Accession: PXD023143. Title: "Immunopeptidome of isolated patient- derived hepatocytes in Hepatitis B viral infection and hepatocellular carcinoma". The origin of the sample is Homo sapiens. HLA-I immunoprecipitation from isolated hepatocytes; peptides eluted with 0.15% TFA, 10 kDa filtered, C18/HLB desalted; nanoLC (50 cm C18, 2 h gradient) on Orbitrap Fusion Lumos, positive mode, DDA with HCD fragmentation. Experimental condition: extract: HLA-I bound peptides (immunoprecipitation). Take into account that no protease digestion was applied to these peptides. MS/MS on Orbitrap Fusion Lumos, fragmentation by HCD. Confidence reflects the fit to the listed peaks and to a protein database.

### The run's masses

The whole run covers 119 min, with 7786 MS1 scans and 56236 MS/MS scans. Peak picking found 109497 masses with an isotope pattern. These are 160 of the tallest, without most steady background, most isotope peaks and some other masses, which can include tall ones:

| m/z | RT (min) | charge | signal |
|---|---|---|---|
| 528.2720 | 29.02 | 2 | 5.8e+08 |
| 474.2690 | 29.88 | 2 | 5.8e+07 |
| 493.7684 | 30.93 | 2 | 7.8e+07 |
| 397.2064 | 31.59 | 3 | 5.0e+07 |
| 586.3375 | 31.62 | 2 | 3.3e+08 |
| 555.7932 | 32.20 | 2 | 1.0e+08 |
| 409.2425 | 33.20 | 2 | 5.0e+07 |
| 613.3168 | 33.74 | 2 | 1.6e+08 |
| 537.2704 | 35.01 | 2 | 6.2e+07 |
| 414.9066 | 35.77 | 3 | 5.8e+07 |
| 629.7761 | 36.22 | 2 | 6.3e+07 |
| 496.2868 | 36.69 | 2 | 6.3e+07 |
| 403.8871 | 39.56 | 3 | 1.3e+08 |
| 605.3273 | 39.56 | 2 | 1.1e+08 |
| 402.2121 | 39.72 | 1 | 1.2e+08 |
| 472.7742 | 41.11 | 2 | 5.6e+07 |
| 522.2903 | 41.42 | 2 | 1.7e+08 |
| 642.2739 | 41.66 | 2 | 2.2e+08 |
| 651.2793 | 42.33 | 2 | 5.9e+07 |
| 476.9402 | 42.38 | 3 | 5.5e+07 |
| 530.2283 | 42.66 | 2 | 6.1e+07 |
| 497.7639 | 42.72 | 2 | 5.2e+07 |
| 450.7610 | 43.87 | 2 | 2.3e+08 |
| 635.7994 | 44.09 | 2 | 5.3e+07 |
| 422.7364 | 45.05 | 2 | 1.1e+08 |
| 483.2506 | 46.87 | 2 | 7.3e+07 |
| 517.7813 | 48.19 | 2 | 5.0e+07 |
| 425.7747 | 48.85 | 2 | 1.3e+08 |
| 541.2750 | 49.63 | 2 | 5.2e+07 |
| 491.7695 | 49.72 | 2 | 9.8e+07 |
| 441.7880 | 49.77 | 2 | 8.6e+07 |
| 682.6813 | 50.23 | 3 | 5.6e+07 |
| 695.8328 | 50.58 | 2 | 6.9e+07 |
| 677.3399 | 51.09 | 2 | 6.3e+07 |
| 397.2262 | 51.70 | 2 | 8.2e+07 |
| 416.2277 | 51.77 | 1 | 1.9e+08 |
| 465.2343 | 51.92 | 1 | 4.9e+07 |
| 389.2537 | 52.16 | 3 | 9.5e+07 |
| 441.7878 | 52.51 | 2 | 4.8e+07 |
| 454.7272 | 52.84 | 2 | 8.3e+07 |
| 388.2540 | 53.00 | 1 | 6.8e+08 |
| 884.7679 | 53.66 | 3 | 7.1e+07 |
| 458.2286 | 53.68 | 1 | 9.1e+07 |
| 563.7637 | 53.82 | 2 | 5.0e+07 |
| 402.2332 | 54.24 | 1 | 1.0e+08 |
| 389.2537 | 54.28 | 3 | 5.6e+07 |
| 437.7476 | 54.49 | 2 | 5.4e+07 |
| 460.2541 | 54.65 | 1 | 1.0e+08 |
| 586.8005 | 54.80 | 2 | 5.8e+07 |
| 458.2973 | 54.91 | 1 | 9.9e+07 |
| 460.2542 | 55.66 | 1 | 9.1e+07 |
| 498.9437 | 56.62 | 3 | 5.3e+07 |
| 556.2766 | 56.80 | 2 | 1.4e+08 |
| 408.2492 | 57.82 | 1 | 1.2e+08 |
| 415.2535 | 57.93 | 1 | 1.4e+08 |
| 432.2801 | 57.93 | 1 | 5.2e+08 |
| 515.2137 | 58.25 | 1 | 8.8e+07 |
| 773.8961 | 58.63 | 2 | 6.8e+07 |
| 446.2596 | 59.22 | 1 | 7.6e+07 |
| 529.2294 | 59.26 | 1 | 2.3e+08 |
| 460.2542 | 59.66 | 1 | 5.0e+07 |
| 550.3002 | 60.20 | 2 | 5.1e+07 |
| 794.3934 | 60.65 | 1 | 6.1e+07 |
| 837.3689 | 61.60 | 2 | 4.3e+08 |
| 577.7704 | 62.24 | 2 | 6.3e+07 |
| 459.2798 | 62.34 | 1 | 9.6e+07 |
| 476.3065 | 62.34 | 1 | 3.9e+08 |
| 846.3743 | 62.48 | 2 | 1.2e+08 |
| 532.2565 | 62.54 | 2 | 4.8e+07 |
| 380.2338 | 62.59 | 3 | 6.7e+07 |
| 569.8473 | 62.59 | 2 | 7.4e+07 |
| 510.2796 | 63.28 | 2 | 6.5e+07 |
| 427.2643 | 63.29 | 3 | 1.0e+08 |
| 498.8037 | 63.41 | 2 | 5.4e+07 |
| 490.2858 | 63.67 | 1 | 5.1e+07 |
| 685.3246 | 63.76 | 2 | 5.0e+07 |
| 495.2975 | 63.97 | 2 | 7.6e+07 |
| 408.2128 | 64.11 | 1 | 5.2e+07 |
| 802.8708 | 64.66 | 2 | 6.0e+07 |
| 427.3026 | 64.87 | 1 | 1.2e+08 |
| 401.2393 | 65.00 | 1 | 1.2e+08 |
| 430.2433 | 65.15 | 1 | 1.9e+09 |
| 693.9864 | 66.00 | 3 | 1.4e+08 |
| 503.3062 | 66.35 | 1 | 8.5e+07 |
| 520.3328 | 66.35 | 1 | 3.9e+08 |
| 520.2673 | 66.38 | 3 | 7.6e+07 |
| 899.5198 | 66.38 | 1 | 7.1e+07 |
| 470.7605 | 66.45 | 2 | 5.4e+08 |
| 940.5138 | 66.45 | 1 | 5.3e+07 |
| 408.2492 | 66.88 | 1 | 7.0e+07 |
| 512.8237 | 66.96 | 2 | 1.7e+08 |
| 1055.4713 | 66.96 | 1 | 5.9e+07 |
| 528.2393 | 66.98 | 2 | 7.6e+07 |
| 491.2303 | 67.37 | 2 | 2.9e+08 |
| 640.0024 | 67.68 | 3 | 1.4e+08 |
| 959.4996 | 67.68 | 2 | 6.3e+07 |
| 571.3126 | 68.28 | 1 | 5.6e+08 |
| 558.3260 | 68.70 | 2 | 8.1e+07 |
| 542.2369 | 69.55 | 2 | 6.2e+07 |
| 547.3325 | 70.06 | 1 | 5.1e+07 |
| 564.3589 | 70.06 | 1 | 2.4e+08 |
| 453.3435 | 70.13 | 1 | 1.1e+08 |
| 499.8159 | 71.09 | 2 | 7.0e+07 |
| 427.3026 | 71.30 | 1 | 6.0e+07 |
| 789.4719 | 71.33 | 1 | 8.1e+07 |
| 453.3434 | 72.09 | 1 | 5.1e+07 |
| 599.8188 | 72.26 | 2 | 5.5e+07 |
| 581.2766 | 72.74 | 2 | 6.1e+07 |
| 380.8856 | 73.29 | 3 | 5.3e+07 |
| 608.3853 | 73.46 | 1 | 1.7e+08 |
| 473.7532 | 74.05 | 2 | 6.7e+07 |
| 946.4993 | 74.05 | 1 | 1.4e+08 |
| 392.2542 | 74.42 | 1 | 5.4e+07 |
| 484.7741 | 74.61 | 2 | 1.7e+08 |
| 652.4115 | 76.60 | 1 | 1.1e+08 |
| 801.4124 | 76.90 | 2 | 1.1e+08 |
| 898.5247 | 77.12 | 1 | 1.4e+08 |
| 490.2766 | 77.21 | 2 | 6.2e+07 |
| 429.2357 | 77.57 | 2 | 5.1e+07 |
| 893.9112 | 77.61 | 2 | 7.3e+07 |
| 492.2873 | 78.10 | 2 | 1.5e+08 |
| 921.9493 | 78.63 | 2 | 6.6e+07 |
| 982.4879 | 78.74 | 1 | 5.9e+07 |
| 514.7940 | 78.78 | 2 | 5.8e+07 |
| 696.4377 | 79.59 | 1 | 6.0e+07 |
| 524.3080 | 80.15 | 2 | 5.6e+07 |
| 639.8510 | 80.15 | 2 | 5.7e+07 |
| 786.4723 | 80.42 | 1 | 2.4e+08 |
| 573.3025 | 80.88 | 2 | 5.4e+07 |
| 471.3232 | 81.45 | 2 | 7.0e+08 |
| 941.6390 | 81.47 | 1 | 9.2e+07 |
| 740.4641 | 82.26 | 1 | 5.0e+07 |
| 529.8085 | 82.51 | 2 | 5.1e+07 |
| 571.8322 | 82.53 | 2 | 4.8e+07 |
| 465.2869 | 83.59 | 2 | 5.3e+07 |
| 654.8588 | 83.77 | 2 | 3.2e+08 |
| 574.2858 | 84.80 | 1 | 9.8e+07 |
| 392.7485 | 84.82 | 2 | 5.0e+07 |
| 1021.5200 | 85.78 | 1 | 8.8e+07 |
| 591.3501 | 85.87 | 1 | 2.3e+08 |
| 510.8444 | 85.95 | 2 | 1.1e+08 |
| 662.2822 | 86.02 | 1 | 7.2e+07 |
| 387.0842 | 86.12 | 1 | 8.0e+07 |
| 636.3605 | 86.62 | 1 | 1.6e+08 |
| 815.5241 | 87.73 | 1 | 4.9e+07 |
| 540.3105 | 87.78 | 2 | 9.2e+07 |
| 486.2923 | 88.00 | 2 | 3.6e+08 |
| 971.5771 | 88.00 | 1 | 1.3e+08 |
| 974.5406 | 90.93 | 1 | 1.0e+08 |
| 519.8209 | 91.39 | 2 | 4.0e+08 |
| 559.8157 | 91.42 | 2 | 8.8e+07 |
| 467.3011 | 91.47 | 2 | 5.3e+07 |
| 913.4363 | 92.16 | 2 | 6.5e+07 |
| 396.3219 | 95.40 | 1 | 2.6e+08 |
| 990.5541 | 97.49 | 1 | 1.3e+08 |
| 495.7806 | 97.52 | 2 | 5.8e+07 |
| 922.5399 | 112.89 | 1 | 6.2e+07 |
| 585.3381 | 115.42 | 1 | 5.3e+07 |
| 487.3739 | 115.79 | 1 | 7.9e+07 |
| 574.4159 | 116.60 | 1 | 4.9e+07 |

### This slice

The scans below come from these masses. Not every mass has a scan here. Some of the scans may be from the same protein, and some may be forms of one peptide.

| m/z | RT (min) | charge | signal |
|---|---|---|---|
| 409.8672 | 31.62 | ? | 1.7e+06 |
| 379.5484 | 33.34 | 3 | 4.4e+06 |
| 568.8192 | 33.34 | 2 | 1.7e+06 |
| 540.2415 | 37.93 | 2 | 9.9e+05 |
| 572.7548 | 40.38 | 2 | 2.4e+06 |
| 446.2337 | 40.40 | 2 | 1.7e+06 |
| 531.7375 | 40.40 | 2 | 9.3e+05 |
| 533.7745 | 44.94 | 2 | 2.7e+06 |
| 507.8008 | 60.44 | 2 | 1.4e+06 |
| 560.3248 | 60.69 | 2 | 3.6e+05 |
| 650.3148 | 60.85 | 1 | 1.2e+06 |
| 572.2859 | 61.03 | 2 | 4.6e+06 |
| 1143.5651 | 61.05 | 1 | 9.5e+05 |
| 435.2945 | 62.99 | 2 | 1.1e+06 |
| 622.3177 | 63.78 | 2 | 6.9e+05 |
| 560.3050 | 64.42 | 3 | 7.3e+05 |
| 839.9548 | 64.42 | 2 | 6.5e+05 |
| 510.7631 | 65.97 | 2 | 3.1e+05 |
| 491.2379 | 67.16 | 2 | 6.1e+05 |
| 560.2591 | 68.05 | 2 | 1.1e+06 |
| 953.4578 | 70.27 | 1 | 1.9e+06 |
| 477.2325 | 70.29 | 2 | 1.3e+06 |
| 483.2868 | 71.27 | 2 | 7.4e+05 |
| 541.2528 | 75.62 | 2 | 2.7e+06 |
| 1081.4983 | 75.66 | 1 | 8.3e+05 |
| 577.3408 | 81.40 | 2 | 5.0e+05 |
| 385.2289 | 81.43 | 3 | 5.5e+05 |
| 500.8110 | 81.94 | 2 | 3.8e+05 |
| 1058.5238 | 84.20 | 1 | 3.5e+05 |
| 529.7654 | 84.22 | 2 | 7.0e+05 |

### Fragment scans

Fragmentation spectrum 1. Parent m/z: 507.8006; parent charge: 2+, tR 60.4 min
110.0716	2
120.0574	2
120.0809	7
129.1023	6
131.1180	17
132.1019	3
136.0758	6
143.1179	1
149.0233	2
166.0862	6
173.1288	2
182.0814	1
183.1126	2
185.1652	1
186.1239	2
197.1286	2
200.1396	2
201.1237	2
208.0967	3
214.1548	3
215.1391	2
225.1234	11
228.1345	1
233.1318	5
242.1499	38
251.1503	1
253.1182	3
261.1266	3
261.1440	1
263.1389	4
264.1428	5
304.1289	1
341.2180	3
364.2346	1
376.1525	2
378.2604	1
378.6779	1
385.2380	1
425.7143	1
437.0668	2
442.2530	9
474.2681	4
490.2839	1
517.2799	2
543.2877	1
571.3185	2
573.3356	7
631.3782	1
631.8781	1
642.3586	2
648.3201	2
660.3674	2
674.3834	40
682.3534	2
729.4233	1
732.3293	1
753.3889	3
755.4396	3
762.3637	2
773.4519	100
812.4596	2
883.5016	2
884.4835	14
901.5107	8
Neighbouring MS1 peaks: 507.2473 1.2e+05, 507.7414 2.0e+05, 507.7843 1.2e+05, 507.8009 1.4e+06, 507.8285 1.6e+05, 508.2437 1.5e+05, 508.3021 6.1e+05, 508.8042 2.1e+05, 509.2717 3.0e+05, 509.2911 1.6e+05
Annotation:
y1 +I	132.10
y4 +RDA	474.27
y5 +V	573.34
y6 +T	674.38
y7 +V	773.45
y8 +Q	901.51
b2 +LQ	242.15
b3 +V	341.22
b7	812.46
b8 +A	883.50
b8^2	442.25
y7-18	755.44
y8-17	884.48
b2-17	225.12
a2	214.15
internal VT-28	173.13
internal VT-18	183.11
internal QV-28	200.14
internal VT	201.12
internal QV	228.13
Peptide: LQVTVRDAI
Confidence in the match: confident
Source protein: Pyruvate dehydrogenase E1 component subunit beta, mitochondrial (PDHB, P11177)

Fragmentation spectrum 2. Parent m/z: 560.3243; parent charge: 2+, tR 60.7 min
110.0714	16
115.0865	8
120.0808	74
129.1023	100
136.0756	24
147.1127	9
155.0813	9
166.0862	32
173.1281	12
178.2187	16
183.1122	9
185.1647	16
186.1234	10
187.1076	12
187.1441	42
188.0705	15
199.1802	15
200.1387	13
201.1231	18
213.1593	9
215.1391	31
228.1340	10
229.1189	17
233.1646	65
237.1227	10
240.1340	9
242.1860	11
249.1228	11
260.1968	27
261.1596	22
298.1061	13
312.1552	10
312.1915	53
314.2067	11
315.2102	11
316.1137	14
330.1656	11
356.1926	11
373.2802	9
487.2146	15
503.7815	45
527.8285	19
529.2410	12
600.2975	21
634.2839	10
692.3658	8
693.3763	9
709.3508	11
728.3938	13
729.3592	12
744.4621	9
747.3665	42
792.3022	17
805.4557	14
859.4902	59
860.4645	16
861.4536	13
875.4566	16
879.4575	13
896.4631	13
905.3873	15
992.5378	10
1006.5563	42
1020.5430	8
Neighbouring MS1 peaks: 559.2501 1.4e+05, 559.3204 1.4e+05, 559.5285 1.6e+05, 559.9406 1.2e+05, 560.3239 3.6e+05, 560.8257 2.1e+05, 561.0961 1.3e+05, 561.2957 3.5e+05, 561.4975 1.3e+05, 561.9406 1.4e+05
Annotation:
y2 +KL	260.20
y3 +I	373.28
y6 +NKE	744.46
y7 +D	859.49
y8 +F	1006.56
y8^2	503.78
b2 +IF	261.16
b6	747.37
y2-18	242.19
b6-18	729.36
a2	233.16
internal DNKE	487.21
Imm-F	120.08
Peptide: IFDNKEIKL
Confidence in the match: confident
Source protein: Receptor-type tyrosine-protein phosphatase C (PTPRC, P08575)

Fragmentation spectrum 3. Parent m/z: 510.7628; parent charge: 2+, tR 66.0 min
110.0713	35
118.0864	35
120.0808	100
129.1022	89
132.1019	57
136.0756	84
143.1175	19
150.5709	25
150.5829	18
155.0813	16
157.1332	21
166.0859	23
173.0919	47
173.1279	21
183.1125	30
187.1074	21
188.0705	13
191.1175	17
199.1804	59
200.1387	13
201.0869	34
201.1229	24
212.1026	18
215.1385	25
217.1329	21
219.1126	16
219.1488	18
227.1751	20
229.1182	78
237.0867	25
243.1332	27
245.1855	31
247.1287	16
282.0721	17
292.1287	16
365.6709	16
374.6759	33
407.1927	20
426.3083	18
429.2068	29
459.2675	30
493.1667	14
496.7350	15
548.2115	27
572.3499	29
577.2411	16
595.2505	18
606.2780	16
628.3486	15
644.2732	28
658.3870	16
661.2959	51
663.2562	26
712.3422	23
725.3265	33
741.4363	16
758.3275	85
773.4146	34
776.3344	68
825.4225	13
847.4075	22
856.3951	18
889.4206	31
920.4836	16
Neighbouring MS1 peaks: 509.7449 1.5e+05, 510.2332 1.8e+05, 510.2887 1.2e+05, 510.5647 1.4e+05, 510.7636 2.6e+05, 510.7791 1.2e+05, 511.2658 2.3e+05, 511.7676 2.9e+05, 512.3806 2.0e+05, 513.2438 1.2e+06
Annotation:
y1 +L	132.10
y2 +L	245.19
b6	663.26
b7 +L	776.33
b8 +L	889.42
y2-18	227.18
b7-64	712.34
b7-18	758.33
b8-64	825.42
Imm-H	110.07
Imm-Y	136.08
Peptide: YM[+15.9949]HAGSLLL
Confidence in the match: possible
Source protein: E3 SUMO-protein ligase RanBP2 (RANBP2, P49792) (or a close relative), if the peptide is right

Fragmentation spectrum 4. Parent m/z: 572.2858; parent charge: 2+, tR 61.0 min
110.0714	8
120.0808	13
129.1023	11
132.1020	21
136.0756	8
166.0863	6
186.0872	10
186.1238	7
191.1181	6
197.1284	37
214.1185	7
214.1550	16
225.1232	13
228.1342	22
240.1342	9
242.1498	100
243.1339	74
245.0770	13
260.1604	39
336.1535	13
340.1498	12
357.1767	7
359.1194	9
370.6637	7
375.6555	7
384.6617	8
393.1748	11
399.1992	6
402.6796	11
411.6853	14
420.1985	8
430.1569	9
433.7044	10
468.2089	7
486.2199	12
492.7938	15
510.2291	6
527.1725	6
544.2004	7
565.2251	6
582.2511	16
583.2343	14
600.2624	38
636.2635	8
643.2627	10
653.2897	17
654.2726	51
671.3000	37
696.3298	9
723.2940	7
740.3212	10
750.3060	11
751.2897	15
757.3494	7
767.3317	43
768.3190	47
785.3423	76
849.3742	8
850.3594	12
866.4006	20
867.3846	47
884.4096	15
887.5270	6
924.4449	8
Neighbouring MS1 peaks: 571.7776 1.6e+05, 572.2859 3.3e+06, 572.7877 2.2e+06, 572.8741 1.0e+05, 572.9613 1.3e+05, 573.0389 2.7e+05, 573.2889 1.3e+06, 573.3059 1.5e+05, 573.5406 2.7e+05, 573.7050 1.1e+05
Annotation:
y1 +L	132.10
y2 +Q	260.16
b2 +QL	242.15
b3 +D	357.18
b4 +E	486.22
b5 +N	600.26
b6 +A	671.30
b7 +N	785.34
b8 +V	884.41
y2-17	243.13
b2-17	225.12
b3-17	340.15
b4-18	468.21
b5-18	582.25
b5-17	583.23
b6-18	653.29
b6-17	654.27
b7-18	767.33
b7-17	768.32
b8-18	866.40
b8-17	867.38
a2	214.16
a7	757.35
internal NA	186.09
internal NV-28	186.12
internal NV	214.12
internal VQ	228.13
internal DE	245.08
internal DEN	359.12
internal NANV	399.20
internal DENA	430.16
Peptide: QLDENANVQL
Confidence in the match: confident
Source protein: Cytochrome P450 1A1 (CYP1A1, P04798)

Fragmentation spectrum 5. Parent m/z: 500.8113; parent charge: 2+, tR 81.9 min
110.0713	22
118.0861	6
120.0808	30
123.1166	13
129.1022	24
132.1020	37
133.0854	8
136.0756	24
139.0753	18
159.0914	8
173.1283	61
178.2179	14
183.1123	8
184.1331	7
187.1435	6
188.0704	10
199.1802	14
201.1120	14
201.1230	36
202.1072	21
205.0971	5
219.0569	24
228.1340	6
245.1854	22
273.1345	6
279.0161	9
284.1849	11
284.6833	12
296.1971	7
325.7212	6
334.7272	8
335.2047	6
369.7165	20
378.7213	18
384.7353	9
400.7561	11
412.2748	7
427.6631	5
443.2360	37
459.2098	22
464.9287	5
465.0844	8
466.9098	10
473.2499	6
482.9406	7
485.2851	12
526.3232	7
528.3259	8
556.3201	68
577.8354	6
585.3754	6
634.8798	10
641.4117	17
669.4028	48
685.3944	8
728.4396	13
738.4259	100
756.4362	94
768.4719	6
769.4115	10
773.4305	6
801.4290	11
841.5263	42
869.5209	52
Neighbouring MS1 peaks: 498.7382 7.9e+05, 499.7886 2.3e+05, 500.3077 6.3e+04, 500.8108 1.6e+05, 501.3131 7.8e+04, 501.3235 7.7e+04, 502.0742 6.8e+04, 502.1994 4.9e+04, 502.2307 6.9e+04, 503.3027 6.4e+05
Annotation:
y1 +I	132.10
y2 +L	245.19
b4	443.24
b5 +L	556.32
b6 +L	669.40
b6^2	335.20
b7 +S	756.44
b7^2	378.72
b8 +L	869.52
b7-18	738.43
b7-18^2	369.72
a5	528.33
a6	641.41
a7	728.44
a8	841.53
internal LS-28	173.13
internal LS-18	183.11
internal LS	201.12
Peptide: RSAQLLSLI
Confidence in the match: likely
Next best: ISRQALSLL [unlikely]
More than one sequence is compatible with the scan.

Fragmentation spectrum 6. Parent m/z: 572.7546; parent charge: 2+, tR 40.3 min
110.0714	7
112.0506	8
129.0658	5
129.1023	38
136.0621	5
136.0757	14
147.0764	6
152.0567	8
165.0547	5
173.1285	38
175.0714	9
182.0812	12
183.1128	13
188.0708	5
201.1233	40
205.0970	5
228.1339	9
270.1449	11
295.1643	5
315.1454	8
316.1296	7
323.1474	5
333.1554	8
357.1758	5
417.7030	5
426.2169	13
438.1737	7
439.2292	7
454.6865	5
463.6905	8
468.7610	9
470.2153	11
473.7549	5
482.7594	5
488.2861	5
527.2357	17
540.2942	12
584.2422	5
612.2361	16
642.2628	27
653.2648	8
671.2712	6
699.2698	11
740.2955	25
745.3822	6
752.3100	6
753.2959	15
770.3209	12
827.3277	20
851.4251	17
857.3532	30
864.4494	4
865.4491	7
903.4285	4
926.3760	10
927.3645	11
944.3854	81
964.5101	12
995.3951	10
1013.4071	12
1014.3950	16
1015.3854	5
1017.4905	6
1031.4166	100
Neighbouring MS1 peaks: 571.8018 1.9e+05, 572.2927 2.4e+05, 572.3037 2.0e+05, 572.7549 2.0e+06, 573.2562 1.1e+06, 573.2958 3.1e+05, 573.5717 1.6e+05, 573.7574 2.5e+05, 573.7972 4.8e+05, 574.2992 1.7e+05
Annotation:
y1 +W	205.10
y2 +Q	333.16
y3 +H	470.22
y4 +G	527.24
y5 +D	642.26
y6 +Q	770.32
y7 +S	857.35
y8 +S	944.39
y9 +S	1031.42
b2 +IS	201.12
y2-18	315.15
y2-17	316.13
y6-18	752.31
y6-17	753.30
y8-18	926.38
y8-17	927.36
y8-18^2	463.69
y9-18	1013.41
y9-17	1014.40
b2-18	183.11
b3-18	270.14
b4-18	357.18
a2	173.13
internal SS-28	147.08
internal SS	175.07
internal GHQ	323.15
internal QDGH	438.17
Imm-H	110.07
Peptide: ISSSQDGHQW
Confidence in the match: confident
Source protein: Coagulation factor VIII (F8, P00451)

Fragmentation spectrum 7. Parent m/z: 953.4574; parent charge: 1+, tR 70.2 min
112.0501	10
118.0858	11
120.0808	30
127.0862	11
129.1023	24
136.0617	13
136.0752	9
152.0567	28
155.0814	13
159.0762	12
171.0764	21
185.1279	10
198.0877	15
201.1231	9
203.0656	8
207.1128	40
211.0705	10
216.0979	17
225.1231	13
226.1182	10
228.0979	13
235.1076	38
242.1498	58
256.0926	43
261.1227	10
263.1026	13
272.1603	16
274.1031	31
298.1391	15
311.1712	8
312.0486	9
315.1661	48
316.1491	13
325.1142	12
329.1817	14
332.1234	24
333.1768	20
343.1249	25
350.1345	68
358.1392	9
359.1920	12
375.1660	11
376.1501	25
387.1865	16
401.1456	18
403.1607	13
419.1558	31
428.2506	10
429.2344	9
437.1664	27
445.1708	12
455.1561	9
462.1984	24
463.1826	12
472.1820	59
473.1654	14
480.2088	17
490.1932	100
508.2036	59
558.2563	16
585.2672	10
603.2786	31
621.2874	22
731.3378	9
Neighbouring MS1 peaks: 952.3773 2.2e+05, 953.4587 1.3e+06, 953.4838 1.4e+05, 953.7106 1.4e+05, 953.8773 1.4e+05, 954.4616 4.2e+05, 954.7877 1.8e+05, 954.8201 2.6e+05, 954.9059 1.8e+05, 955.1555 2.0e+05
Annotation:
y1 +V	118.09
y3 +QS	333.18
b2 +SF	235.11
b3 +D	350.13
b4 +S	437.17
b5 +A	508.20
b6 +L	621.29
y3-18	315.17
y4-18	428.25
y4-17	429.23
b4-18	419.16
b5-18	490.19
b6-18	603.28
b7-18	731.34
a2	207.11
a5	480.21
internal DSA-18	256.09
internal SAL	272.16
internal DSA	274.10
internal LQS-18	311.17
internal LQS	329.18
internal DSAL	387.19
Imm-F	120.08
Peptide: SFDSALQSV
Confidence in the match: confident
Source protein: E3 SUMO-protein ligase RanBP2 (RANBP2, P49792)

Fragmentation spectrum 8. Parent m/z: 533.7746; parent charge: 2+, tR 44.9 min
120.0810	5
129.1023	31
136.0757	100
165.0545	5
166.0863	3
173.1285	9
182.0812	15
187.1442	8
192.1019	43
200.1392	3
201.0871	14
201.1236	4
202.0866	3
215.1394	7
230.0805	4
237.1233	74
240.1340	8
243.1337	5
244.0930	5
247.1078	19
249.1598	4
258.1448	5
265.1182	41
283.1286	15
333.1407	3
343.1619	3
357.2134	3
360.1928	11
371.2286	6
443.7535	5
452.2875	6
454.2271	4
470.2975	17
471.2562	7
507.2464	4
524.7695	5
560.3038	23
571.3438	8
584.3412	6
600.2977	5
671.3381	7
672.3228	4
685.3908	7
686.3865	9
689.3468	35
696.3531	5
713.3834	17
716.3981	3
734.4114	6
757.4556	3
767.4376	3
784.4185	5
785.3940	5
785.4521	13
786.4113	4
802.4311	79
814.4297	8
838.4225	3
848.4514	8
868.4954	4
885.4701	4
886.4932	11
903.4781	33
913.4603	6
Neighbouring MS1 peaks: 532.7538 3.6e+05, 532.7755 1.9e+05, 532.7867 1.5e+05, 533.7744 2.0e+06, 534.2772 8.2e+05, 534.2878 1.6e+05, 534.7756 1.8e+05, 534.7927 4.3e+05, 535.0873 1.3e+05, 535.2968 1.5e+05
Annotation:
y3 +NEA	333.14
y5 +KV	560.30
y6 +E	689.35
y7 +L	802.43
y8 +T	903.48
b2 +YT	265.12
b4 +LE	507.25
b6 +KV	734.41
b7 +N	848.45
y2-18	201.09
y6-18	671.34
y6-17	672.32
y7-18	784.42
y8-18	885.47
b2-18	247.11
b3-18	360.19
b6-18	716.40
a2	237.12
precursor-18^2	524.77
internal TL-28	187.14
internal TL	215.14
internal EK-18	240.13
internal LE	243.13
internal NE	244.09
internal EK	258.14
internal VNE	343.16
internal EKV	357.21
internal LEK	371.23
internal LEKV	470.30
internal EKVN	471.26
Imm-Y	136.08
Peptide: YTLEKVNEA
Confidence in the match: confident
Source protein: Zinc finger E-box-binding homeobox 2 (ZEB2, O60315)

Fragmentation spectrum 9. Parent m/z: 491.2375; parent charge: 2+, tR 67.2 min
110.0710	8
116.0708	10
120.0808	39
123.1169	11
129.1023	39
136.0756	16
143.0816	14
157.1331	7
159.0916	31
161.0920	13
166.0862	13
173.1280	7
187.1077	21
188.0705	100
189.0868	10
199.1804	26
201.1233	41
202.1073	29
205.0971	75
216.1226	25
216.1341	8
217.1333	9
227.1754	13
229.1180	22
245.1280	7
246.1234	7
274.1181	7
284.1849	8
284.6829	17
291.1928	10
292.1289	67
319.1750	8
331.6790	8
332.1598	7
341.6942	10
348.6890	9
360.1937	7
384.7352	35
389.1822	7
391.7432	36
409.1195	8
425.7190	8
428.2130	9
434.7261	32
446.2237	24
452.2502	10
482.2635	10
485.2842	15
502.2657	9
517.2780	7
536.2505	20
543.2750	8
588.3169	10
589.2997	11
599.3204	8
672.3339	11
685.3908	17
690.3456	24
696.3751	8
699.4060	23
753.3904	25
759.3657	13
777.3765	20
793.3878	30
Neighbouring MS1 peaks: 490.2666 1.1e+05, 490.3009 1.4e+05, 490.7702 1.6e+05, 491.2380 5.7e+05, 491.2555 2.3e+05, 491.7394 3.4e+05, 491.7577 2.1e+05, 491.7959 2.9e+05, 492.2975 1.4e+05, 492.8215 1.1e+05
Annotation:
y1 +W	205.10
y2 +S	292.13
y4 +PF	536.25
y6 +KE	793.39
b2 +ST	189.09
b4 +KE	446.22
b5 +P	543.28
b6 +F	690.35
b7 +S	777.38
y2-18	274.12
b4-18	428.21
b6-18	672.33
b7-18	759.37
a2	161.09
internal PFS	332.16
internal KEPF	502.27
Imm-F	120.08
Imm-W	159.09
Peptide: STKEPFSW
Confidence in the match: confident
Source protein: Coagulation factor VIII (F8, P00451)

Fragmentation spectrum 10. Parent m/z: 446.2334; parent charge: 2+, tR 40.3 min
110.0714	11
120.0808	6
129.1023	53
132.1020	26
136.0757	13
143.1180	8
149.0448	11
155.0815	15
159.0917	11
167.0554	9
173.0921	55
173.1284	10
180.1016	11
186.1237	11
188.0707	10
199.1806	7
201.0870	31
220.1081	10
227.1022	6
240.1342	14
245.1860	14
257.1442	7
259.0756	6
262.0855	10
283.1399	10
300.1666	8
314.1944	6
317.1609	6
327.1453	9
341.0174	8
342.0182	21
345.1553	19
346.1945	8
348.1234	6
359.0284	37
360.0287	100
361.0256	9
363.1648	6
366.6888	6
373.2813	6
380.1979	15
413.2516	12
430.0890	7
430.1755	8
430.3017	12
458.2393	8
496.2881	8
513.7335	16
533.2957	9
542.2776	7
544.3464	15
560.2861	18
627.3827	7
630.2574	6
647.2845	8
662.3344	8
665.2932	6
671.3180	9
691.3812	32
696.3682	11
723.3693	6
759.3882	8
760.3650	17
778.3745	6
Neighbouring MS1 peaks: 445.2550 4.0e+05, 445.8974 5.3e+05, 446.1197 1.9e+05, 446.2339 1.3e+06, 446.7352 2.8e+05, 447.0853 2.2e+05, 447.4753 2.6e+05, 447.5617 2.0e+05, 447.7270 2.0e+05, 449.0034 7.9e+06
Annotation:
y1 +I	132.10
y2 +L	245.19
y3 +K	373.28
y4 +G	430.30
y5 +N	544.35
y6 +M[+15.9949]	691.38
y6^2	346.19
b2 +AE	201.09
b3 +M[+15.9949]	348.12
b6 +NGK	647.28
b7 +L	760.37
y6-64	627.38
y6-64^2	314.19
b6-17	630.26
b7-64	696.37
a2	173.09
internal NGK	300.17
internal NGKL	413.25
Peptide: AEM[+15.9949]NGKLI
Confidence in the match: confident
Source protein: Influenza virus NS1A-binding protein (IVNS1ABP, Q9Y6Y0)

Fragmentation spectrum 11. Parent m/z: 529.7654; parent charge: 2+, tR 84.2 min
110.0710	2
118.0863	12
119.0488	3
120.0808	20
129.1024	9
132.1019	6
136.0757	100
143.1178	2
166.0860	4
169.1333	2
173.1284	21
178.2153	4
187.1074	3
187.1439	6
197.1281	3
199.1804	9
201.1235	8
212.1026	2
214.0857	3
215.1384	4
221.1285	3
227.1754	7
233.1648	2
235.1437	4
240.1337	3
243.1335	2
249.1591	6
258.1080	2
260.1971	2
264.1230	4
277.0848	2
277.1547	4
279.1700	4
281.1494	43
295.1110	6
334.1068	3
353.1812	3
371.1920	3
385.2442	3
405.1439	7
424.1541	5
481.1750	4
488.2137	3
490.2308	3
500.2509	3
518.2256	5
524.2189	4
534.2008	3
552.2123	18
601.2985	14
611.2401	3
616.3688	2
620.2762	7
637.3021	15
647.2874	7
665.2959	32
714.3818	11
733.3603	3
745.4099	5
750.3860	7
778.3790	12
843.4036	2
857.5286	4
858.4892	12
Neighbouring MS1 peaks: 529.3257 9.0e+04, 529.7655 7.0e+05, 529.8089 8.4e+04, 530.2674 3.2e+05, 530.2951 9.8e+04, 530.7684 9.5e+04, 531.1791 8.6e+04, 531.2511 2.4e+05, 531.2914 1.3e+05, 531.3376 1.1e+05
Annotation:
y1 +V	118.09
y2 +Y	281.15
b2 +FM[+15.9949]	295.11
b3 +E	424.15
b4 +G	481.18
b5 +A	552.21
b6 +I	665.30
b7 +I	778.38
b5-64	488.21
b5-18	534.20
b6-64	601.30
b6-18	647.29
b7-64	714.38
a5	524.22
a6	637.30
a7	750.39
internal II-28	199.18
internal II	227.18
internal IY-28	249.16
internal EGA	258.11
internal M[+15.9949]E	277.08
internal IY	277.15
internal M[+15.9949]EG	334.11
internal EGAI	371.19
internal M[+15.9949]EGA	405.14
Imm-F	120.08
Imm-Y	136.08
Peptide: FM[+15.9949]EGAIIYV
Confidence in the match: confident
Source protein: Abl interactor 1 (ABI1, Q8IZP0)

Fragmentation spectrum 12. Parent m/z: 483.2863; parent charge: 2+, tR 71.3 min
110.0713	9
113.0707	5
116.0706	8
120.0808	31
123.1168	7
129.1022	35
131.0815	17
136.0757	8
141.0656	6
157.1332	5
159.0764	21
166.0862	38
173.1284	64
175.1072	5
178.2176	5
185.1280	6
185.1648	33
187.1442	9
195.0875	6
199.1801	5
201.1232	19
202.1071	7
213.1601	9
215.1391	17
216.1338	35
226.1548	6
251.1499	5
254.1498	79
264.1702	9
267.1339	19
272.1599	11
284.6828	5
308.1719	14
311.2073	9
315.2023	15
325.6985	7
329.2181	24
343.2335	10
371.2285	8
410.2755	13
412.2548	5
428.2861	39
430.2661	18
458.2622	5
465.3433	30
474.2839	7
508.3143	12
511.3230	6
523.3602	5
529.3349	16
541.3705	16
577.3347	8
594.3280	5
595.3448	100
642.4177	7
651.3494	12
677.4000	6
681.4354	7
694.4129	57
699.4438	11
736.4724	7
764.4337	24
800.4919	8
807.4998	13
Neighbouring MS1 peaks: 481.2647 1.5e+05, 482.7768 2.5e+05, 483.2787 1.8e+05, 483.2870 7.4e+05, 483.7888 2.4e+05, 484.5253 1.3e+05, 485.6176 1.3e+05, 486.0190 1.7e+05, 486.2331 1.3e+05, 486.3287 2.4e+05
Annotation:
y1 +F	166.09
y2 +T	267.13
y4 +KI	508.31
y5 +S	595.34
y6 +V	694.41
y7 +L	807.50
b2 +GT	159.08
b3 +L	272.16
b4 +V	371.23
b5 +S	458.26
b7 +KI	699.44
b8 +T	800.49
y5-18	577.33
b2-18	141.07
b3-18	254.15
b7-18	681.44
a2	131.08
a4	343.23
a5	430.27
precursor-18^2	474.28
internal LV-28	185.16
internal TL-28	187.14
internal LV	213.16
internal TL	215.14
internal SK	216.13
internal SKI-18	311.21
internal VSK	315.20
internal SKI	329.22
internal LVSK	428.29
Imm-F	120.08
Peptide: GTLVSKITF
Confidence in the match: confident
Source protein: Mediator of RNA polymerase II transcription subunit 1 (MED1, Q15648)

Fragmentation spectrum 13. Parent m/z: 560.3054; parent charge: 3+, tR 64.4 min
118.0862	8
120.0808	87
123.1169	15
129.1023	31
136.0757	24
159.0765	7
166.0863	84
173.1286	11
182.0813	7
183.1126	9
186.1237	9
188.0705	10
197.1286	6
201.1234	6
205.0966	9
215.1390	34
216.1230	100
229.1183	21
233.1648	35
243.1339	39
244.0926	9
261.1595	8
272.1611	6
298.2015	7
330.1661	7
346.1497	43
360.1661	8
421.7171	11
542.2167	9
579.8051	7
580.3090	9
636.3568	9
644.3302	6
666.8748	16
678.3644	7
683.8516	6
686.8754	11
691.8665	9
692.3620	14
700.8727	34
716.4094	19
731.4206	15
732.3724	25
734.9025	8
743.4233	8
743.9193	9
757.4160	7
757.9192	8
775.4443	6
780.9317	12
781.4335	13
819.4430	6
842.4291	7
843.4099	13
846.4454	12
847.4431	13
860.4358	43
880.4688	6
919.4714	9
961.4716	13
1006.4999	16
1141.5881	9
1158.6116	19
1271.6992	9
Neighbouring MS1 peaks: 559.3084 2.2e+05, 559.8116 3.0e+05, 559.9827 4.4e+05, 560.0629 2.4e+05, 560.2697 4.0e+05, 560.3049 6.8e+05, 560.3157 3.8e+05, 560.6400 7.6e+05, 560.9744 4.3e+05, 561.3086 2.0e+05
Annotation:
y1 +F	166.09
b2 +LE	243.13
b3 +S	330.17
b12	1271.70
b12^2	636.36
b13^2 +E	700.87
b14^2 +I	757.42
y2-18	261.16
b13-18^2	691.87
b13-17^2	692.36
a2	215.14
Imm-F	120.08
b14^2 13C	757.92
Peptide: LESSAKSKINVNEIF
Confidence in the match: probable
Source protein: Ras-related protein Rap-1A (RAP1A, P62834) (or a close relative)

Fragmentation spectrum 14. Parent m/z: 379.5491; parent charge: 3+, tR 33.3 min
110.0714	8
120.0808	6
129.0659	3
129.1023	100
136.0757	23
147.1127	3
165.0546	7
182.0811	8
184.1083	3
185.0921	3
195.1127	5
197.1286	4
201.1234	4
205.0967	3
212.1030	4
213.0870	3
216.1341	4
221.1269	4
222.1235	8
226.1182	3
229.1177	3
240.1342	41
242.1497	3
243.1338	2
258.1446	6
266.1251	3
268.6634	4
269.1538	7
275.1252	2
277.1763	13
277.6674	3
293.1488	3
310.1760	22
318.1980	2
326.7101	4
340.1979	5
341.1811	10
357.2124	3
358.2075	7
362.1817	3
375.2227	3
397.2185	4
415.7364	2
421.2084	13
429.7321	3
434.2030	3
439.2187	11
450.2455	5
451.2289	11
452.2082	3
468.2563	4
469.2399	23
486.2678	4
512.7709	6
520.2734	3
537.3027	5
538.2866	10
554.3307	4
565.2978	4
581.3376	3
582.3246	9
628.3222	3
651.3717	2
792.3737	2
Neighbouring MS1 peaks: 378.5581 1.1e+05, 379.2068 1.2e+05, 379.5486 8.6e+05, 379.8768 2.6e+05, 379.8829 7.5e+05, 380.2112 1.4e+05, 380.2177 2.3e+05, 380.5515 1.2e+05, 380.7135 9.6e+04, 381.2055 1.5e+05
Annotation:
y1 +Y	182.08
y2 +K	310.18
y3 +E	439.22
y4 +V	538.29
y5 +I	651.37
b3 +QTK	358.21
b4 +Q	486.27
y2-17	293.15
y3-18	421.21
y4-18	520.27
b2-18	212.10
b2-17	213.09
b3-18	340.20
b3-17	341.18
b4-18	468.26
b4-17	469.24
b5-18	581.34
b5-17	582.32
internal VEK	357.21
Imm-Y	136.08
Peptide: QTKQIVEKY
Confidence in the match: confident
Source protein: Coagulation factor VIII (F8, P00451)

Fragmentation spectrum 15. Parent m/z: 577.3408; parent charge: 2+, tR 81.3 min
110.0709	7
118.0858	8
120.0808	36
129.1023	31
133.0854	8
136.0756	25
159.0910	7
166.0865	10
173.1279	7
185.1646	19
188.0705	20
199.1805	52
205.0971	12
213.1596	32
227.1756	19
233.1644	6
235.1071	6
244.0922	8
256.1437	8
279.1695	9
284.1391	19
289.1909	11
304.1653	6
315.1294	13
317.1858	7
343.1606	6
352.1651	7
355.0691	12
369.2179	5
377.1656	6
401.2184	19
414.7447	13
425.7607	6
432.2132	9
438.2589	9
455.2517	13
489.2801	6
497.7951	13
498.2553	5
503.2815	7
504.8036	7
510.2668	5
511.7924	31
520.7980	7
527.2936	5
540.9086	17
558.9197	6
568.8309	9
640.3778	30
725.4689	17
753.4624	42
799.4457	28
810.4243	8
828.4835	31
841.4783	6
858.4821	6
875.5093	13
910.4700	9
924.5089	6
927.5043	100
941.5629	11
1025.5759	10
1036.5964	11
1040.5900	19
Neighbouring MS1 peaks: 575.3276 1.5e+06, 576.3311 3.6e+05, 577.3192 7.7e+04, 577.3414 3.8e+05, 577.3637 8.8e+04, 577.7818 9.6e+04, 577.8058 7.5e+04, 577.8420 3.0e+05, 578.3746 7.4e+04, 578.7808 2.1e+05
Annotation:
y1 +V	118.09
y2 +W	304.17
y3 +P	401.22
y6 +ERI	799.45
y7 +Q	927.50
y8 +L	1040.59
y8^2	520.80
b2 +IL	227.18
b5 +QER	640.38
b6 +I	753.46
b7^2 +P	425.76
b8 +W	1036.60
y7-17	910.47
y7-18^2	455.25
y8-18^2	511.79
a2	199.18
a6	725.47
precursor-17^2	568.83
internal PW-28	256.14
internal PW	284.14
internal LQER	527.29
Imm-W	159.09
Peptide: ILQERIPWV
Confidence in the match: confident
Source protein: Tyrosine-protein kinase JAK2 (JAK2, O60674)

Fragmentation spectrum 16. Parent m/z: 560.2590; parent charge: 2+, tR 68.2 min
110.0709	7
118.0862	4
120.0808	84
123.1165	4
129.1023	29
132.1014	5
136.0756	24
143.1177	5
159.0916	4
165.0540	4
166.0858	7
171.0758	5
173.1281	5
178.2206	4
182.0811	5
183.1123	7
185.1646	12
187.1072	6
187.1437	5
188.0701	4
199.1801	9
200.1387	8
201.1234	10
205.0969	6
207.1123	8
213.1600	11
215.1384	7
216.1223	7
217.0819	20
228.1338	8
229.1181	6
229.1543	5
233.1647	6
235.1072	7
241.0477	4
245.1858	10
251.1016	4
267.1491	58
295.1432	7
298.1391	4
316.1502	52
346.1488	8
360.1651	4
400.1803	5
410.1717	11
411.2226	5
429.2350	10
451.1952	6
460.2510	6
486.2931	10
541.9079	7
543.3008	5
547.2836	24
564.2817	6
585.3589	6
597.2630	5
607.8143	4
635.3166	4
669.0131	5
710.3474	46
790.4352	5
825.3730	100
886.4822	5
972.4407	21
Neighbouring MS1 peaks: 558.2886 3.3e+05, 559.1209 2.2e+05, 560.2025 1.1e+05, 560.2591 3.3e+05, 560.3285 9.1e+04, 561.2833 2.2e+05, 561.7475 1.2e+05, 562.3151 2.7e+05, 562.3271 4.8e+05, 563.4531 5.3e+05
Annotation:
y1 +L	132.10
y4 +GRD	460.25
y5 +S	547.28
y6 +Y	710.35
y7 +D	825.37
y8 +F	972.44
b2 +FF	295.14
b3 +D	410.17
y2-18	229.12
a2	267.15
internal YS	251.10
Imm-F	120.08
Imm-Y	136.08
Peptide: FFDYSGRDL
Confidence in the match: confident
Source protein: Cytoplasmic dynein 1 intermediate chain 2 (DYNC1I2, Q13409)

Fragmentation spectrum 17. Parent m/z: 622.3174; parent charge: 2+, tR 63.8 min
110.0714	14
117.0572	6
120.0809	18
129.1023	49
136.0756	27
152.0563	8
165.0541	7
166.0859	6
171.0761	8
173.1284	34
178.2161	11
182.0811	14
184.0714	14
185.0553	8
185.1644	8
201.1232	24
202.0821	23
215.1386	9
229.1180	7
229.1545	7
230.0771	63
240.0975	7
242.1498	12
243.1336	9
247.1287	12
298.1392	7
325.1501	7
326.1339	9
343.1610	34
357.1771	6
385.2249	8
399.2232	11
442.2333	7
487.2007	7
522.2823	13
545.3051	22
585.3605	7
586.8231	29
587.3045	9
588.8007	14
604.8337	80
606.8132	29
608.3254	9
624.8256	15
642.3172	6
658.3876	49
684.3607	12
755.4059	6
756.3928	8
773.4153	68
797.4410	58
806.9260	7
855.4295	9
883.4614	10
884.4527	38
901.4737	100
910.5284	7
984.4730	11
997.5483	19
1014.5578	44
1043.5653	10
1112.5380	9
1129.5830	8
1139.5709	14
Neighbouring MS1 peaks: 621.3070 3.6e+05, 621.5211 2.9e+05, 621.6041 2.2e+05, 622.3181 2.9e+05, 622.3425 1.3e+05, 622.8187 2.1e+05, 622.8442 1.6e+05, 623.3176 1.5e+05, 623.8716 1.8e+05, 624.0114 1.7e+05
Annotation:
y4	545.31
y5 +L	658.39
y6 +D	773.42
y7 +Q	901.47
y8 +L	1014.56
y9 +D	1129.58
b2 +ND	230.08
b3 +L	343.16
b7	855.43
b8 +E	984.47
b9 +Q	1112.54
y2-18	242.15
y2-17	243.13
y6-18	755.41
y6-17	756.39
y7-18	883.46
y7-17	884.45
y7-18^2	442.23
b3-18	325.15
b3-17	326.13
a2	202.08
internal DL-28	201.12
internal DL	229.12
internal DLQ	357.18
Peptide: NDLQDLREQI
Confidence in the match: confident
Source protein: Ras-related protein Rap-1A (RAP1A, P62834) (or a close relative)

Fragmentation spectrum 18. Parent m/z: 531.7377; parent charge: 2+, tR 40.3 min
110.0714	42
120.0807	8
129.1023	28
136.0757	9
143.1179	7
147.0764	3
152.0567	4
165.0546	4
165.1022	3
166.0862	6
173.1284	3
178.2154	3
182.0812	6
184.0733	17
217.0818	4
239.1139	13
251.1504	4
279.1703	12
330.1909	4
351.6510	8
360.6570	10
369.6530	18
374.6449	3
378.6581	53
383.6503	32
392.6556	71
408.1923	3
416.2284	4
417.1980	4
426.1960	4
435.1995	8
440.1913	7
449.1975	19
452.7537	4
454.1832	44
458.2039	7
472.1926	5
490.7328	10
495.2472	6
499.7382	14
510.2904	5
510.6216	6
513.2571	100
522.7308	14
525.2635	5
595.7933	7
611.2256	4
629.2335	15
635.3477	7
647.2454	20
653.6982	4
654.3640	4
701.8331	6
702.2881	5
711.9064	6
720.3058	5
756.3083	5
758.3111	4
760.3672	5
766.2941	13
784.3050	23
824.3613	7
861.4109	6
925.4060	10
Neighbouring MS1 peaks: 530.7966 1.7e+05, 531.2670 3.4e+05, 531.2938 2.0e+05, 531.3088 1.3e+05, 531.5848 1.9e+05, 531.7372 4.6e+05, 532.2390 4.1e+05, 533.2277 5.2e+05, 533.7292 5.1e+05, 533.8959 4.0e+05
Annotation:
y1 +F	166.09
y2 +L	279.17
y3 +H	416.23
y7	824.36
y8 +T	925.41
b2 +HT	239.11
b6	647.25
b7 +H	784.31
b7^2	392.66
b8^2 +L	449.20
y7-64	760.37
y8-64	861.41
b6-18	629.23
b7-64	720.31
b7-18	766.29
b7-18^2	383.65
b8-18^2	440.19
a7	756.31
precursor-64^2	499.74
precursor-18^2	522.73
Imm-H	110.07
Imm-F	120.08
Peptide: HTM[+15.9949]SSSHLF
Confidence in the match: confident
Source protein: Insulin-like growth factor 1 (IGF1, P05019)

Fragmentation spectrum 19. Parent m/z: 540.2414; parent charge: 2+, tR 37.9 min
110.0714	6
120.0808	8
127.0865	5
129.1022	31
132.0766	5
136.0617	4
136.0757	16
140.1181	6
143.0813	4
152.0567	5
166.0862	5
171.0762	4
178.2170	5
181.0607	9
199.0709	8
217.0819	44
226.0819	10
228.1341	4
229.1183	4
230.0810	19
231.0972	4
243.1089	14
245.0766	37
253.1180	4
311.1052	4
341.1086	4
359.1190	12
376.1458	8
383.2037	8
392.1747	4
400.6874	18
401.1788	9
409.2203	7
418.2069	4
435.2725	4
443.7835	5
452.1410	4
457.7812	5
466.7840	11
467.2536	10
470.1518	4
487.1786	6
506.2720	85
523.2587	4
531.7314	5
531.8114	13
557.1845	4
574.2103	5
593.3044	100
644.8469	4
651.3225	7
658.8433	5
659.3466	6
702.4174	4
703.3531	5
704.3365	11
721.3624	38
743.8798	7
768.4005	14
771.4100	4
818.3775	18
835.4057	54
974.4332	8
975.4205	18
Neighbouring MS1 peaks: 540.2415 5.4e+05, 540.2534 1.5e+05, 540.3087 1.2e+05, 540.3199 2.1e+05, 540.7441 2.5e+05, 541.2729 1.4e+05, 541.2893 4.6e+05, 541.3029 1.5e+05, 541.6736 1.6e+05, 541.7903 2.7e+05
Annotation:
y1 +F	166.09
y2 +S	253.12
y3 +R	409.22
y4 +P	506.27
y5 +S	593.30
y6 +Q	721.36
y7 +N	835.41
y7^2	418.21
b2 +DE	245.08
b3 +N	359.12
b4 +Q	487.18
b5 +S	574.21
y6-18	703.35
y6-17	704.34
y7-17	818.38
b3-18	341.11
b4-17	470.15
b5-17	557.18
a2	217.08
precursor-17^2	531.73
internal NQ	243.11
Imm-F	120.08
Peptide: DENQSPRSF
Confidence in the match: confident
Source protein: Coagulation factor VIII (F8, P00451)

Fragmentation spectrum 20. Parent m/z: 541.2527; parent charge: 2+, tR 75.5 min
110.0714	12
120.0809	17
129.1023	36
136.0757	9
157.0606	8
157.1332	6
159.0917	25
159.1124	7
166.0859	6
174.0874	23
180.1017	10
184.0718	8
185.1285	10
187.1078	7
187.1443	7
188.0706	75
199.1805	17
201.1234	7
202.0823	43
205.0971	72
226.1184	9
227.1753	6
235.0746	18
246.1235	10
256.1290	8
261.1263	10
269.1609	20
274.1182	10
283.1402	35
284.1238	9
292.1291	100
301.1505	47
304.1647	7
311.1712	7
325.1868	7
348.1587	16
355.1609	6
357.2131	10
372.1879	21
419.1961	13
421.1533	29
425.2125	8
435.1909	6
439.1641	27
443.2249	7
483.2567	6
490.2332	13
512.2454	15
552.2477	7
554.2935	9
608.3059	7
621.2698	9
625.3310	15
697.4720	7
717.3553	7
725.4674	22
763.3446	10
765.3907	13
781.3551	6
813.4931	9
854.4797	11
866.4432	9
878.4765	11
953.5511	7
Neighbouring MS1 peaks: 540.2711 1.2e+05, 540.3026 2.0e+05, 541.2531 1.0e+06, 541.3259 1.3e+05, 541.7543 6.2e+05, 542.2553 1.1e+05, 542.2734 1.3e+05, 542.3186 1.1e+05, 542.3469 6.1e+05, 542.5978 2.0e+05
Annotation:
y1 +W	205.10
y2 +S	292.13
y3 +M[+15.9949]	439.16
y4 +L	552.25
y7 +AAS	781.36
b2 +NS	202.08
b3 +V	301.15
b4 +A	372.19
b5 +A	443.22
y2-18	274.12
y3-18	421.15
y5-18	621.27
y7-64	717.36
y7-18	763.34
b2-18	184.07
b3-18	283.14
b3-17	284.12
b4-17	355.16
b5-18	425.21
b6-18	512.25
b7-18	625.33
a2	174.09
internal SV-28	159.11
internal SV	187.11
internal SL	201.12
internal M[+15.9949]S	235.07
internal LM[+15.9949]	261.13
internal SLM[+15.9949]	348.16
internal ASLM[+15.9949]	419.20
internal SLM[+15.9949]S	435.19
Imm-W	159.09
Peptide: NSVAASLM[+15.9949]SW
Confidence in the match: confident
Source protein: Interferon alpha-inducible protein 6 (IFI6, P09912)

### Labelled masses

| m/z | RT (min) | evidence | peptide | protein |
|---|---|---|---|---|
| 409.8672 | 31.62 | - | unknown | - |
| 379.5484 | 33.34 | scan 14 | QTKQIVEKY | F8 |
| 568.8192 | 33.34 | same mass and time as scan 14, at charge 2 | QTKQIVEKY | F8 |
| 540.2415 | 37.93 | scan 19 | DENQSPRSF | F8 |
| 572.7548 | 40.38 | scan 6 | ISSSQDGHQW | F8 |
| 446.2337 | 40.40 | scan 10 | AEM[+15.9949]NGKLI | IVNS1ABP |
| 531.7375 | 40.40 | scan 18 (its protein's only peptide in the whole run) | HTM[+15.9949]SSSHLF | IGF1 (rests on one peptide) |
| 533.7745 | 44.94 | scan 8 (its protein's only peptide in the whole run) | YTLEKVNEA | ZEB2 (rests on one peptide) |
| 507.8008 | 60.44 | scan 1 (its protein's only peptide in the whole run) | LQVTVRDAI | PDHB (rests on one peptide) |
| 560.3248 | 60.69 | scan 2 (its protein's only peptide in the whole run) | IFDNKEIKL | PTPRC (rests on one peptide) |
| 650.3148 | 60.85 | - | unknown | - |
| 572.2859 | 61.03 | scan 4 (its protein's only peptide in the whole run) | QLDENANVQL | CYP1A1 (rests on one peptide) |
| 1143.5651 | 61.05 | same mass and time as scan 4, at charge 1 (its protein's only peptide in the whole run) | QLDENANVQL | CYP1A1 (rests on one peptide) |
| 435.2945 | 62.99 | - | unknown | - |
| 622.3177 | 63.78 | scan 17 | NDLQDLREQI | RAP1A (or a close relative) |
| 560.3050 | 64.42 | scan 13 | LESSAKSKINVNEIF | RAP1A (or a close relative) |
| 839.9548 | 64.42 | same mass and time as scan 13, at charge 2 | LESSAKSKINVNEIF | RAP1A (or a close relative) |
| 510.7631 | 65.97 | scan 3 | YM[+15.9949]HAGSLLL (uncertain) | RANBP2 (or a close relative), if the peptide is right |
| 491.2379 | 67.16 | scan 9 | STKEPFSW | F8 |
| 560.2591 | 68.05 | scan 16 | FFDYSGRDL | DYNC1I2 |
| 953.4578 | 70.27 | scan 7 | SFDSALQSV | RANBP2 |
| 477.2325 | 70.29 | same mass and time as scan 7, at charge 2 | SFDSALQSV | RANBP2 |
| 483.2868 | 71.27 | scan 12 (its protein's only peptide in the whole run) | GTLVSKITF | MED1 (rests on one peptide) |
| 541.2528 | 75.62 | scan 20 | NSVAASLM[+15.9949]SW | IFI6 |
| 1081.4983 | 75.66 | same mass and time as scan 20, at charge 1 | NSVAASLM[+15.9949]SW | IFI6 |
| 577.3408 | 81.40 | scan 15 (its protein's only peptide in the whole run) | ILQERIPWV | JAK2 (rests on one peptide) |
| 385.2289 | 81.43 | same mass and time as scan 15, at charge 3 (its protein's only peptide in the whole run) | ILQERIPWV | JAK2 (rests on one peptide) |
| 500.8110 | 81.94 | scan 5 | RSAQLLSLI (uncertain) | - |
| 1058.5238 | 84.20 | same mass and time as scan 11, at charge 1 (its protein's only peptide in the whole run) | FM[+15.9949]EGAIIYV | ABI1 (rests on one peptide) |
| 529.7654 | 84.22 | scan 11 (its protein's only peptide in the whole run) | FM[+15.9949]EGAIIYV | ABI1 (rests on one peptide) |

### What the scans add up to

- Scans 6, 9, 14 and 19: 4 peptides of Coagulation factor VIII (F8, P00451). These scans cover residues 1302-1310, 1702-1710, 2082-2089 and 2281-2290 of its 2351 residues.
- Scans 13 and 17: 2 peptides of Ras-related protein Rap-1A (RAP1A, P62834). These scans cover residues 91-100 and 144-158 of its 184 residues. Each could also come from a close relative.